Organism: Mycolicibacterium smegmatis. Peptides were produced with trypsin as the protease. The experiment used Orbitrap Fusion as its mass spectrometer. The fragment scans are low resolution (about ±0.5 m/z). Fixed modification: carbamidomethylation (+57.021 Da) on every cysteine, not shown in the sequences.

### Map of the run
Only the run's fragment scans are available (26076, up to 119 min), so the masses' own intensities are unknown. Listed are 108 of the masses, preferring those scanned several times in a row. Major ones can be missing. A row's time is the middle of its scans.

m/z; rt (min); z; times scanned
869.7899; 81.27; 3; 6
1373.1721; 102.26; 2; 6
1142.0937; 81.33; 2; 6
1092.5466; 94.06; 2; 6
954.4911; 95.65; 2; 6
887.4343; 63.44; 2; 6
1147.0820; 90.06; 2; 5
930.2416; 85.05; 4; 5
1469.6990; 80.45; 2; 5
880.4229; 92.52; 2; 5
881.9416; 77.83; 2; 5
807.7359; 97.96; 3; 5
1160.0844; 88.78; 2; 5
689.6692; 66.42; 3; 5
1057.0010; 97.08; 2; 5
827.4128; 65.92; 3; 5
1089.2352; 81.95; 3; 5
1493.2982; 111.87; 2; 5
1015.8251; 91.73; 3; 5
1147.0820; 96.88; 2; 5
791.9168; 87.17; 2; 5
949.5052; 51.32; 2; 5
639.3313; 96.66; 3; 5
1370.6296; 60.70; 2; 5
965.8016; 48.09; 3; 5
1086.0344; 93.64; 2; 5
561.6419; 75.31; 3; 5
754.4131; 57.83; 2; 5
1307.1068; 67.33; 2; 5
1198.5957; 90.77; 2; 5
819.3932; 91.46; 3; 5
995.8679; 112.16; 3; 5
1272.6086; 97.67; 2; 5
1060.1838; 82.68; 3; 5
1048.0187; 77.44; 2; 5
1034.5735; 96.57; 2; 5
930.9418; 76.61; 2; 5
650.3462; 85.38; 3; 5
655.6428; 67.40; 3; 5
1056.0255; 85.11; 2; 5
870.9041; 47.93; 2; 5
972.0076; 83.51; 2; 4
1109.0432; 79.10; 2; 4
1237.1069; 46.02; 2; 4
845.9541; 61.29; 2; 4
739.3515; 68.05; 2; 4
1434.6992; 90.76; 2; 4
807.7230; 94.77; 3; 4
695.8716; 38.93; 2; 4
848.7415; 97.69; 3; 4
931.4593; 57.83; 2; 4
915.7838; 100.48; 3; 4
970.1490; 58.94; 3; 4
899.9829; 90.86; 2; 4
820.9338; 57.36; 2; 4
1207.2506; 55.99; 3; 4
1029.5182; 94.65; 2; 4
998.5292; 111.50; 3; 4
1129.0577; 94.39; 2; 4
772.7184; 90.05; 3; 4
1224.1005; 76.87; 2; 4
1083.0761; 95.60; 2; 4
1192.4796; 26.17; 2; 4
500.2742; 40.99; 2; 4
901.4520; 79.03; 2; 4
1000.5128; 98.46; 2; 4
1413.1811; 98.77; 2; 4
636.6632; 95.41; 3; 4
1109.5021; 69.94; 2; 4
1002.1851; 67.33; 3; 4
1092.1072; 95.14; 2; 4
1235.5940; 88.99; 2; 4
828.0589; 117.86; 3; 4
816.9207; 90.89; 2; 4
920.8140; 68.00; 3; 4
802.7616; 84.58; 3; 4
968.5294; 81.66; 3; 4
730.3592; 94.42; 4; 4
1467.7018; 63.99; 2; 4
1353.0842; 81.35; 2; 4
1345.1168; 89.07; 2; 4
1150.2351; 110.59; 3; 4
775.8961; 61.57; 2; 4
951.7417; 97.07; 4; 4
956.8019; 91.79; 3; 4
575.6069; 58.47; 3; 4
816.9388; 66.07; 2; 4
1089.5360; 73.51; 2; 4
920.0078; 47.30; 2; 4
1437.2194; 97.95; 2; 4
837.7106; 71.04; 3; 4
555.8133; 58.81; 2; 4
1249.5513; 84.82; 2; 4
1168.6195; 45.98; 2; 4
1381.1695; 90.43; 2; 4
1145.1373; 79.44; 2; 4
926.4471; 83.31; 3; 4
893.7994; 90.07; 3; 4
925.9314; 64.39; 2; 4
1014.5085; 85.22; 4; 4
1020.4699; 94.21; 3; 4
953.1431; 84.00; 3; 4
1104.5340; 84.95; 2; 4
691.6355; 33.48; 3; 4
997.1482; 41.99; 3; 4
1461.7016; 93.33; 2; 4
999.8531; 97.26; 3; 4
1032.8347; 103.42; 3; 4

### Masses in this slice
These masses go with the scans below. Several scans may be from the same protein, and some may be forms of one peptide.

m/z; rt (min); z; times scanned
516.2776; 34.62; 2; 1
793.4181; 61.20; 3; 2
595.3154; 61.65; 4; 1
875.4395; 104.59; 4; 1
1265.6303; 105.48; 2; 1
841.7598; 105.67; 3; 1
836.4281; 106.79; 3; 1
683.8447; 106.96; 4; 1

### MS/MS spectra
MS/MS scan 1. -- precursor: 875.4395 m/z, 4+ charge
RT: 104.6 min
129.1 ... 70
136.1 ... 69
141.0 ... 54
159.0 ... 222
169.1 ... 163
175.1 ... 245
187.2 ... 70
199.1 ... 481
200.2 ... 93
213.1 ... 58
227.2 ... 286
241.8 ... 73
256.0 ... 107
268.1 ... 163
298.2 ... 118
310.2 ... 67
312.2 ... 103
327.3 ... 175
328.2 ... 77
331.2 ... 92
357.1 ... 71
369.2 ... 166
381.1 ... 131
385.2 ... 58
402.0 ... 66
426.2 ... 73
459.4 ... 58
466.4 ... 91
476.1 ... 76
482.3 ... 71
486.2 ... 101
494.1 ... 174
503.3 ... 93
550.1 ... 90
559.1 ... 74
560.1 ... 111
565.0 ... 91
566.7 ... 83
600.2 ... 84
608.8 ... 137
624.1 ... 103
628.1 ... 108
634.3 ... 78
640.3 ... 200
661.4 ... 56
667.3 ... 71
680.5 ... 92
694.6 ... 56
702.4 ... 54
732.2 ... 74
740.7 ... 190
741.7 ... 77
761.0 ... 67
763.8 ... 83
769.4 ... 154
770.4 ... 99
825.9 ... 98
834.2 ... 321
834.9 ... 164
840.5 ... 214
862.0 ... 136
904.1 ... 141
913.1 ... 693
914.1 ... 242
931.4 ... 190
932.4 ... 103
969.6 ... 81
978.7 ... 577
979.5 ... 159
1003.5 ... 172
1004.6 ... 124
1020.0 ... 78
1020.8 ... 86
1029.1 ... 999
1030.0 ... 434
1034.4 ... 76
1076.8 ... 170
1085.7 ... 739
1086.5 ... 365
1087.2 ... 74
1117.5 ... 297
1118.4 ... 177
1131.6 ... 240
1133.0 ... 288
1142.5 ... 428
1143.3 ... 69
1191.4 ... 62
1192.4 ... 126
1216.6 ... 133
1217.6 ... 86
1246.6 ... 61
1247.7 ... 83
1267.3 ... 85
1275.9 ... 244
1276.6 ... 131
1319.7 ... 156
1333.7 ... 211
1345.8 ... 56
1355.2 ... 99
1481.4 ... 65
Match: LIASENYASPAVLLTMGTWFSDKYAEGTIGHR (99%)
Interpreted peaks: y1 175.1; y2 312.2; y3 369.2; y4 482.3; y4^2 241.8; y6 640.3; y7 769.4; y8 840.5; y9 1003.5; y10 1131.6; y11 1246.6; y12 1333.7; y12^2 667.3; y14^2 834.2; y16^2 913.1; y17^2 978.7; y18^2 1029.1; y19^2 1085.7; y20^2 1142.5; y23^2 1275.9; y25^2 1355.2; b2 227.2; b3 298.2; b4 385.2; b11 1117.5; b12 1216.6; y17-H2O^2 969.6; y18-H2O^2 1020.0; y25-H2O^2 1345.8; b9-H2O 931.4; a2 199.1; imm. Y 136.1; imm. W 159.0; y7 13C 770.4; b9-H2O 13C 932.4; y9 13C 1004.6; b11 13C 1118.4; b12 13C 1217.6

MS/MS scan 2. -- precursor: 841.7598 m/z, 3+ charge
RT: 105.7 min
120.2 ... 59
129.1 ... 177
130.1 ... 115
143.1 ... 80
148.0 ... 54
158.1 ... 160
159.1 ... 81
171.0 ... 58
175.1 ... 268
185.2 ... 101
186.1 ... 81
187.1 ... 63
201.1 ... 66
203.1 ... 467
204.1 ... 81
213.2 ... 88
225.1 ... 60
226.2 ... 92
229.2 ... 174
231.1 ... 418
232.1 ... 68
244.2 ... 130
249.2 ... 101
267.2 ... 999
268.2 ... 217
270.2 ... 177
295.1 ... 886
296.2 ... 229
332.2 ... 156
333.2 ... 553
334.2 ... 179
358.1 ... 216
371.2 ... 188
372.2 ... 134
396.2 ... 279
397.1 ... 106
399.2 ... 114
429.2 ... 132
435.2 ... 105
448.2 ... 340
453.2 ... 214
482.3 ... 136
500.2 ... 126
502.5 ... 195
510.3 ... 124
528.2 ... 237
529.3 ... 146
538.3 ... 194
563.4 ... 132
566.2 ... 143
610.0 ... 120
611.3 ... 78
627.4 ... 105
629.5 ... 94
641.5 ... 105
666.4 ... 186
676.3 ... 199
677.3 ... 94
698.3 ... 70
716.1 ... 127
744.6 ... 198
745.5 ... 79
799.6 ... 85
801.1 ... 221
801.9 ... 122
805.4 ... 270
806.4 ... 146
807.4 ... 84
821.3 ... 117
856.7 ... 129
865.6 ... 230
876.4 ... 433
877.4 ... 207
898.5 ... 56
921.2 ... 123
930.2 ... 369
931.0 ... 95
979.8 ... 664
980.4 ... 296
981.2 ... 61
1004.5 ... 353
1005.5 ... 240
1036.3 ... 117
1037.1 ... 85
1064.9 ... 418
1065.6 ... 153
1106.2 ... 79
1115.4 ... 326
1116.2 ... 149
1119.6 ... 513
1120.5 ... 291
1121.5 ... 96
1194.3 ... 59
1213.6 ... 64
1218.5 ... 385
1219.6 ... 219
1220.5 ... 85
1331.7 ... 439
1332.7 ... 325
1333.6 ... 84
Match: M[Oxidation]FTGIVEELGVLVDKAELDDSAR (99%)
Interpreted peaks: y1 175.1; y3 333.2; y4 448.2; y4^2 225.1; y5 563.4; y6 676.3; y7 805.4; y8 876.4; y9 1004.5; y10 1119.6; y11 1218.5; y11^2 610.0; y12 1331.7; y12^2 666.4; y13^2 716.1; y14^2 744.6; y15^2 801.1; y16^2 865.6; y17^2 930.2; y18^2 979.8; y19^2 1036.3; y20^2 1064.9; y21^2 1115.4; b2 295.1; b2^2 148.0; b3 396.2; b4 453.2; b5 566.2; y1-NH3 158.1; y2-NH3 229.2; y21-H2O^2 1106.2; b4-H2O 435.2; a2 267.2; imm. F 120.2; b3 13C 397.1; y6 13C 677.3; y7 13C 806.4; y8 13C 877.4; y9 13C 1005.5; y10 13C 1120.5; y11 13C 1219.6; y12 13C 1332.7

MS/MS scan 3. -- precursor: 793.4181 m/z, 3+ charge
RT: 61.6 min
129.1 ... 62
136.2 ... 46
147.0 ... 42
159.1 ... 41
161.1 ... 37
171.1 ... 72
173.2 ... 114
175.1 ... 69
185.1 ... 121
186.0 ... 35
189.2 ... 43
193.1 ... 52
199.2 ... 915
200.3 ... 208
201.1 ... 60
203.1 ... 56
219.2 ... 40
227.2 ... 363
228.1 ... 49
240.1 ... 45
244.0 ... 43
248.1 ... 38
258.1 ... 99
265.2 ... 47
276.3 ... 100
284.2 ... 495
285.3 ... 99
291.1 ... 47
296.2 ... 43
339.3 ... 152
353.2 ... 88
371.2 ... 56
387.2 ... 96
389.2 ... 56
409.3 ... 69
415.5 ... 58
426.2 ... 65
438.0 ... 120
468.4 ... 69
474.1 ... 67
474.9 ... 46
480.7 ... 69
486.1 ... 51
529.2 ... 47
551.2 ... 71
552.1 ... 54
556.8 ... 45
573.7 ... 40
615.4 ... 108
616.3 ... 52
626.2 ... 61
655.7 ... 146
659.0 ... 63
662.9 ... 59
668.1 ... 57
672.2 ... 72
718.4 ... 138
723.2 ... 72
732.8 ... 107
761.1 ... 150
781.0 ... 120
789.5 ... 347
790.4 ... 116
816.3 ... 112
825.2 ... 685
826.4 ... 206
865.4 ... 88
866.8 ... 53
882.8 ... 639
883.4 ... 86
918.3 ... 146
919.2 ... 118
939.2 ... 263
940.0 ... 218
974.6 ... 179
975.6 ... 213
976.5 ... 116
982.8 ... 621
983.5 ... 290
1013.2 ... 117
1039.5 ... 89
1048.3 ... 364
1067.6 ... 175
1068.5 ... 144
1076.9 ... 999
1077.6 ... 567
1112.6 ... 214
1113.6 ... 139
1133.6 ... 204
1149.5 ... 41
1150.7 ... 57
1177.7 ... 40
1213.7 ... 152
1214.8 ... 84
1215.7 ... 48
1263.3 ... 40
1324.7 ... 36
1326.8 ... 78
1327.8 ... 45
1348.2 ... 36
Match: LLGMSLDAGGHLTHGFRPNISGK (99%)
Interpreted peaks: y1 147.0; y3 291.1; y9 975.6; y10 1112.6; y10^2 556.8; y11 1213.7; y12 1326.8; y13^2 732.8; y14^2 761.1; y15^2 789.5; y16^2 825.2; y18^2 939.2; y19^2 982.8; y20^2 1048.3; y21^2 1076.9; y21^3 718.4; b2 227.2; b3 284.2; y1-H2O 129.1; y21-H2O^2 1067.6; a2 199.2; y4-NH3 or a4 387.2; y6 or b6 615.4; y19^3 or y12-NH3^2 655.7; y17^2 or b17^2 882.8; y9 13C 976.5; y10 13C 1113.6; y11 13C 1214.8; y12 13C 1327.8

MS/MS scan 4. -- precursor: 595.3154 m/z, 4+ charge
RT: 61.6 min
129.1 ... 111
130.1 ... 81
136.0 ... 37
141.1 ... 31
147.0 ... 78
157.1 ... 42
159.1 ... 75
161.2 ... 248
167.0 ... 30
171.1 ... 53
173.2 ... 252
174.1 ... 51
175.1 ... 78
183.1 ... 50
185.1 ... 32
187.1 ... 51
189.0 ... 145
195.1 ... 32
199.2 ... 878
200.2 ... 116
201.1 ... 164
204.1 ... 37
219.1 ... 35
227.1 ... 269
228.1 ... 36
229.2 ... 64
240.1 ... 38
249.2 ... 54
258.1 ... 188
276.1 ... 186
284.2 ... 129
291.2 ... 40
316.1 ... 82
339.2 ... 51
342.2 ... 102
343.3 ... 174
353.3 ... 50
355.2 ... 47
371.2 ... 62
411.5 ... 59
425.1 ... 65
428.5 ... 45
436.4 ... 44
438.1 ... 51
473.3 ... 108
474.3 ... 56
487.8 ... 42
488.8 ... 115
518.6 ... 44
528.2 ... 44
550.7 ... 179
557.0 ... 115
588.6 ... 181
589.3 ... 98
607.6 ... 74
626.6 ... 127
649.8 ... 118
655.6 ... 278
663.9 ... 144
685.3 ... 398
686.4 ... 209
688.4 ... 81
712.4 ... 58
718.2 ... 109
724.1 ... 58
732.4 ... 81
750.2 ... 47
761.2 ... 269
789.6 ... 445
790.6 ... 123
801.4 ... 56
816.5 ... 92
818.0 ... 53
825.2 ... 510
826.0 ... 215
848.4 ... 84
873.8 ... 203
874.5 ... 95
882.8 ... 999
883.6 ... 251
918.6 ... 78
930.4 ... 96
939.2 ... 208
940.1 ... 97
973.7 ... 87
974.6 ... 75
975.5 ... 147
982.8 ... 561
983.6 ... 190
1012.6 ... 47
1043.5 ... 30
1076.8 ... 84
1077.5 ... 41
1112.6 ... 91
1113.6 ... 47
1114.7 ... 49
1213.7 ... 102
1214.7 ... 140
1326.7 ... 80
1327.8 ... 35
The same neutral mass as scan 3, in a different charge state and at about the same time. Shared peaks include that scan's y13^2, y14^2, y15^2, y16^2, y18^2, y19^2, y21^2 and y21^3.
Match: LLGMSLDAGGHLTHGFRPNISGK (99%)
Interpreted peaks: y1 147.0; y2 204.1; y3 291.2; y8 918.6; y9 975.5; y10 1112.6; y10^2 557.0; y11 1213.7; y11^2 607.6; y12 1326.7; y12^2 663.9; y13^2 732.4; y14^2 761.2; y15^2 789.6; y16^2 825.2; y18^2 939.2; y18^3 626.6; y19^2 982.8; y21^2 1076.8; y21^3 718.2; b2 227.1; b3 284.2; b8 801.4; y1-H2O 129.1; y2-NH3 187.1; y19-H2O^2 973.7; a2 199.2; y13^3 or y9^2 488.8; y19^3 or y12-NH3^2 655.6; y17^2 or b17^2 882.8; y10 13C 1113.6; y12 13C 1327.8

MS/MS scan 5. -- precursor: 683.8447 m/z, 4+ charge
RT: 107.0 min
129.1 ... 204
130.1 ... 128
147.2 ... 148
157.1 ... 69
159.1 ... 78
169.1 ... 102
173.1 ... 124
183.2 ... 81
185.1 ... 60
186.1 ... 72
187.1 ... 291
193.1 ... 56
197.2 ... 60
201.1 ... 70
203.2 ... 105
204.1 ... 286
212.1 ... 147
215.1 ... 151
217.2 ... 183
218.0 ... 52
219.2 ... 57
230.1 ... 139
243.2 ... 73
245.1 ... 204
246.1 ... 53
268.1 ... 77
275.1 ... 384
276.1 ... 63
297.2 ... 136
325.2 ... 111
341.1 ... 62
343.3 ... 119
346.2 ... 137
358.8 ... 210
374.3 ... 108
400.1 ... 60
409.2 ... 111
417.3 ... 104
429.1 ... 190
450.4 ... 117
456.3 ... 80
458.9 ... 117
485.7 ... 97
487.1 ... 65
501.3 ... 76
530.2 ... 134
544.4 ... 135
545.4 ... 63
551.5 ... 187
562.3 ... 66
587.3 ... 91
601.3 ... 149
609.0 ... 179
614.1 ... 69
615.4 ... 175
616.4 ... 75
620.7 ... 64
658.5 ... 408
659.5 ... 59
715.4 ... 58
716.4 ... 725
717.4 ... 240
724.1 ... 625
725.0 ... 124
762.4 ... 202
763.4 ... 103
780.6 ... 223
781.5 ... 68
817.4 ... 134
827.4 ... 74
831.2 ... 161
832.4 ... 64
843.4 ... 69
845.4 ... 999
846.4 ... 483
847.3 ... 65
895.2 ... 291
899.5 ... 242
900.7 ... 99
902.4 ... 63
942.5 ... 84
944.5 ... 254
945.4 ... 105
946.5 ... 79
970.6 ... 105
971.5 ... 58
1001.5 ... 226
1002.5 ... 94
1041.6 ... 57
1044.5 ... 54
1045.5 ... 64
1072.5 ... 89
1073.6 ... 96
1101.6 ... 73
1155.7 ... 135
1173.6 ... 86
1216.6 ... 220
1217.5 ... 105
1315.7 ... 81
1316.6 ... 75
Match: MREIADEVGATLMVDMAHFAGLVAGK (99%)
Interpreted peaks: y1 147.2; y2 204.1; y3 275.1; y4 374.3; y6 544.4; y7 615.4; y8 762.4; y9 899.5; y9^2 450.4; y10 970.6; y11 1101.6; y11^2 551.5; y12 1216.6; y12^2 609.0; y13 1315.7; y13^2 658.5; y14^2 724.1; y15^2 780.6; y16^2 831.2; y18^2 895.2; b3 417.3; b4 530.2; b5 601.3; b6 716.4; b6^2 358.8; b7 845.4; b9 1001.5; b9^2 501.3; b10 1072.5; b11 1173.6; b11^2 587.3; y1-H2O 129.1; y2-H2O 186.1; y2-NH3 187.1; b3-NH3 400.1; b7-H2O 827.4; a7 817.4; a10 1044.5; b8 or y19^2 944.5; y6 13C 545.4; y7 13C 616.4; b6 13C 717.4; y8 13C 763.4; b7 13C 846.4; y9 13C 900.7; y10 13C 971.5; b9 13C 1002.5; y12 13C 1217.5; y13 13C 1316.6

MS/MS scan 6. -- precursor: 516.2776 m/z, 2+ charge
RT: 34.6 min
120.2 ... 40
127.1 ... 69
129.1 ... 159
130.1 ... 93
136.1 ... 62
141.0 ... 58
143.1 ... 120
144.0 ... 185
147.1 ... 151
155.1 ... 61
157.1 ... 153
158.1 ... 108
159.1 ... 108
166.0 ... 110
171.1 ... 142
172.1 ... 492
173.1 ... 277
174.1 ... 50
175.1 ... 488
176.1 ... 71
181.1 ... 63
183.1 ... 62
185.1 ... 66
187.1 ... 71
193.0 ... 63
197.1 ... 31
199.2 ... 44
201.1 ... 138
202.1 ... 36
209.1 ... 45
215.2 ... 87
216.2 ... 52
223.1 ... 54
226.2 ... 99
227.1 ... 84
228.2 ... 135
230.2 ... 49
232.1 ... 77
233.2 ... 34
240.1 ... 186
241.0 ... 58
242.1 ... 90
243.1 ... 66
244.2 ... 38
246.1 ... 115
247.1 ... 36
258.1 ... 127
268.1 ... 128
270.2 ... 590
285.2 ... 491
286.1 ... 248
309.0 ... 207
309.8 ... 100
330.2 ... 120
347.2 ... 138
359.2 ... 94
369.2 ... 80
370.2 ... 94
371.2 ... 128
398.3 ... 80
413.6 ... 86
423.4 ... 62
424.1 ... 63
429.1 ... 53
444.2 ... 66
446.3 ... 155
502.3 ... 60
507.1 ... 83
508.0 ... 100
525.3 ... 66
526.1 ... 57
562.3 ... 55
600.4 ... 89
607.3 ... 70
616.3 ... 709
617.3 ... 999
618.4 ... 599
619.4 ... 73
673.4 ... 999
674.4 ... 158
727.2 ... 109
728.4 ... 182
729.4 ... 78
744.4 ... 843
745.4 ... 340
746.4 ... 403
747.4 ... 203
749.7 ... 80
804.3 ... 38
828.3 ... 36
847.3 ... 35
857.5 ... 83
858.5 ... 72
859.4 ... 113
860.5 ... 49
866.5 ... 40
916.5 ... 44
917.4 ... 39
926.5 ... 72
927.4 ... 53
Match: SSLAGVAVGDR (99%)
Interpreted peaks: y3 347.2; y4 446.3; y6 616.3; y7 673.4; y8 744.4; b4 359.2; y10-H2O 926.5; b3-H2O 270.2; a2 147.1; b2-H2O or y1-H2O 157.1; y1 or b2 175.1; y9 or b10 857.5; y7 13C 674.4; y8 13C 745.4

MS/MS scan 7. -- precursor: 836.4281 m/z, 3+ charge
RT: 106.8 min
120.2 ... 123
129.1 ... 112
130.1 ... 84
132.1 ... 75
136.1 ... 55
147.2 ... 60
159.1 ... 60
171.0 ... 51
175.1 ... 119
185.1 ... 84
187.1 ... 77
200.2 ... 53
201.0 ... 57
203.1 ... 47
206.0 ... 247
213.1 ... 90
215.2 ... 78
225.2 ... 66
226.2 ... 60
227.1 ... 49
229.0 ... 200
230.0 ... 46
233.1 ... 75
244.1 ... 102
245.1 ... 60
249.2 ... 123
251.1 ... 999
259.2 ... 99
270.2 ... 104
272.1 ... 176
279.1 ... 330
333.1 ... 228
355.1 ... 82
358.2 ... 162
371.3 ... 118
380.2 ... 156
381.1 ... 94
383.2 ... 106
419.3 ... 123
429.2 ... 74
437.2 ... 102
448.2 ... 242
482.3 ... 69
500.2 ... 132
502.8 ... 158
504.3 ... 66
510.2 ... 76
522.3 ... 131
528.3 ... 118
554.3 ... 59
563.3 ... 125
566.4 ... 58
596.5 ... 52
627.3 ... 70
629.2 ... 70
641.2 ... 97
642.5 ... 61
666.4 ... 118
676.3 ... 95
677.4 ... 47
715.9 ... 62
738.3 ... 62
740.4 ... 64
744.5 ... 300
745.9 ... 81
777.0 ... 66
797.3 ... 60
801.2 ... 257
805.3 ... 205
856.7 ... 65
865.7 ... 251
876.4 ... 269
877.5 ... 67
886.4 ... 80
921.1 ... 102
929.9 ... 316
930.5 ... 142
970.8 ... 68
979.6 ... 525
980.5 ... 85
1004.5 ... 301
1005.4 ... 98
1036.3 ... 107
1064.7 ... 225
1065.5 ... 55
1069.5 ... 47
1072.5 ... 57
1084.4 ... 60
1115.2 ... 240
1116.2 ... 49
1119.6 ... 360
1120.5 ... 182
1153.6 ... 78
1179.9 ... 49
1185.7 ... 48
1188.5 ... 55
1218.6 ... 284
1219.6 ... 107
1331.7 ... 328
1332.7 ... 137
Relative to scan 2, the neutral mass is about 16.00 Da lighter. The peaks in common include scan 2's y14^2, y15^2, y16^2, y17^2, y18^2, y19^2, y20^2 and y21^2. Moved by the same mass: scan 2's b2 to 279.1, b3 to 380.2, b4 to 437.2.
Match: MFTGIVEELGVLVDKAELDDSAR (99%)
Interpreted peaks: y1 175.1; y3 333.1; y4 448.2; y5 563.3; y6 676.3; y7 805.3; y8 876.4; y9 1004.5; y9^2 502.8; y10 1119.6; y11 1218.6; y12 1331.7; y12^2 666.4; y13^2 715.9; y14^2 744.5; y15^2 801.2; y16^2 865.7; y17^2 929.9; y18^2 979.6; y19^2 1036.3; y20^2 1064.7; y21^2 1115.2; b2 279.1; b3 380.2; b4 437.2; y17-H2O^2 921.1; a2 251.1; a5 522.3; imm. F 120.2; y6 13C 677.4; y8 13C 877.5; y9 13C 1005.4; y10 13C 1120.5; y11 13C 1219.6; y12 13C 1332.7

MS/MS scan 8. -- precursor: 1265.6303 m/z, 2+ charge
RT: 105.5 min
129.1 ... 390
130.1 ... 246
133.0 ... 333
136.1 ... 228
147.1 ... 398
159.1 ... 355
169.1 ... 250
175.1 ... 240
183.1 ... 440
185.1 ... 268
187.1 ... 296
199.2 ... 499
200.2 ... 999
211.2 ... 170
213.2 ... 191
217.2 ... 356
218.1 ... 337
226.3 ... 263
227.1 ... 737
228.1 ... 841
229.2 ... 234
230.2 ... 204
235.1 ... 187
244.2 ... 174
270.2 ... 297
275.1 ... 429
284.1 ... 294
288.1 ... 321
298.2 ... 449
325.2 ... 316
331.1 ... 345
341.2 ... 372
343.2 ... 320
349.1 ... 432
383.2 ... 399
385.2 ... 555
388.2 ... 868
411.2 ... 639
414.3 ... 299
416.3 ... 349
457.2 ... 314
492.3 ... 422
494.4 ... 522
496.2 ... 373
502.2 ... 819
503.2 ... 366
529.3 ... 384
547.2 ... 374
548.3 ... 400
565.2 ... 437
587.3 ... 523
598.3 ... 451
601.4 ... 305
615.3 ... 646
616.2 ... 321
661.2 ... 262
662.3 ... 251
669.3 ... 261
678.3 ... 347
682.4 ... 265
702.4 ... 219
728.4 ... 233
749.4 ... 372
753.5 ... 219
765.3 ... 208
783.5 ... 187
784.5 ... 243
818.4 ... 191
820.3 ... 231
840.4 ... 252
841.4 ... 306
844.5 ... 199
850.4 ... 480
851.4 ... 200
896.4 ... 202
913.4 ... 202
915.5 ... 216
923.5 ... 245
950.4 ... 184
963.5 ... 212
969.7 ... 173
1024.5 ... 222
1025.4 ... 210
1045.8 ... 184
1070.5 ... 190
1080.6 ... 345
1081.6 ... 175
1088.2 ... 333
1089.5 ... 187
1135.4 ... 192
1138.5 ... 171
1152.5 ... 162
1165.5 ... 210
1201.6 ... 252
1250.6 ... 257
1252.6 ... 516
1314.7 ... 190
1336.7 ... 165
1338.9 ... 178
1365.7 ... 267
Relative to scan 1, this peptide measures about 968.48 Da lighter. Recurring here: that scan's b2, b3 and b4.
Match: LIASENYASPAVLLTM[Oxidation]GTWFSDK (99%)
Interpreted peaks: y1 147.1; y3 349.1; y4 496.2; y5 682.4; y6 783.5; y7 840.4; y10 1201.6; y11 1314.7; y21^2 1152.5; b2 227.1; b3 298.2; b4 385.2; y1-H2O 129.1; y6-H2O 765.3; a2 199.2; a3 270.2; a11 1089.5; imm. Y 136.1; imm. W 159.1

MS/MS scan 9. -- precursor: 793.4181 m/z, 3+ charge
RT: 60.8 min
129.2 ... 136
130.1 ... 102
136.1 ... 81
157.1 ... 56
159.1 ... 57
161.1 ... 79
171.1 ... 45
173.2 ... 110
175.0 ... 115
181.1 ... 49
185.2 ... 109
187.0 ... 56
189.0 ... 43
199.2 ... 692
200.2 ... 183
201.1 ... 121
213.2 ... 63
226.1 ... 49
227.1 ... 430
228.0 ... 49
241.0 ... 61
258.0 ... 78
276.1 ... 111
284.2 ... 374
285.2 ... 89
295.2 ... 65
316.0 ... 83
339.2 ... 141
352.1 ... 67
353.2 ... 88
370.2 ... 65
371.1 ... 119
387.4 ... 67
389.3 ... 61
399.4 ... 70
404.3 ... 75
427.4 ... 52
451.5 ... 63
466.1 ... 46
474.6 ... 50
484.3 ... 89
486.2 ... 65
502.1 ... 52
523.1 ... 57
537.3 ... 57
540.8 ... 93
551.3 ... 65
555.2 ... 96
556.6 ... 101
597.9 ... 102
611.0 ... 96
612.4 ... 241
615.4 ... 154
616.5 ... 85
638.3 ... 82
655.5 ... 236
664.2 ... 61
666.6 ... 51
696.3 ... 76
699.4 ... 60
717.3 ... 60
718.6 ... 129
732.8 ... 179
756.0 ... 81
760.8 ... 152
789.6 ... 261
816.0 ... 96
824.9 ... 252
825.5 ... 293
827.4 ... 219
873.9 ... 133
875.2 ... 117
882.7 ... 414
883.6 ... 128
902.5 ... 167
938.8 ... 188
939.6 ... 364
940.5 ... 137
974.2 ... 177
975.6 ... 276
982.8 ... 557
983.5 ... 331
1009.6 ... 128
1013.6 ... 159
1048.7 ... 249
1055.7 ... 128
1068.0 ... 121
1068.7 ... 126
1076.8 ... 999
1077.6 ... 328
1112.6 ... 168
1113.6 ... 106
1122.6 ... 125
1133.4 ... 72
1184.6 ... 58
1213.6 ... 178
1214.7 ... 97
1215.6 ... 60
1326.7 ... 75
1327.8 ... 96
The same precursor as scan 3. Recurring here: that scan's y11, y12, y13^2, y14^2, y15^2, y16^2, y19^2 and y21^2.
Match: LLGMSLDAGGHLTHGFRPNISGK (99%)
Interpreted peaks: y4 404.3; y9 975.6; y10 1112.6; y11 1213.6; y12 1326.7; y13^2 732.8; y14^2 760.8; y15^2 789.6; y16^2 824.9; y19^2 982.8; y21^2 1076.8; y22^3 756.0; b2 227.1; b3 284.2; b5-H2O 484.3; a2 199.2; b6 or y6 615.4; b17^2 or y17^2 882.7; y10 13C 1113.6; y11 13C 1214.7

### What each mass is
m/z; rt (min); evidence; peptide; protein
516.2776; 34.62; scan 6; SSLAGVAVGDR; ribE
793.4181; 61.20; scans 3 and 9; LLGMSLDAGGHLTHGFRPNISGK; glyA
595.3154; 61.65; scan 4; LLGMSLDAGGHLTHGFRPNISGK; glyA
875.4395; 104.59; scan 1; LIASENYASPAVLLTMGTWFSDKYAEGTIGHR; glyA
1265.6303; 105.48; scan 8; LIASENYASPAVLLTM[Oxidation]GTWFSDK; glyA
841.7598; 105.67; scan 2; M[Oxidation]FTGIVEELGVLVDKAELDDSAR; ribE
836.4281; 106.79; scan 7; MFTGIVEELGVLVDKAELDDSAR; ribE
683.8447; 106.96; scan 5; MREIADEVGATLMVDMAHFAGLVAGK; glyA

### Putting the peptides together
- Scans 1, 3, 4, 5, 8 and 9: 4 peptides of Serine hydroxymethyltransferase (glyA, A0R2V7). These scans cover residues 59-90, 174-196 and 245-270 of its 490 residues.
- Scans 2, 6 and 7: 2 peptides of Riboflavin synthase (ribE, A0QWU9). These scans cover residues 1-23 and 71-81 of its 199 residues.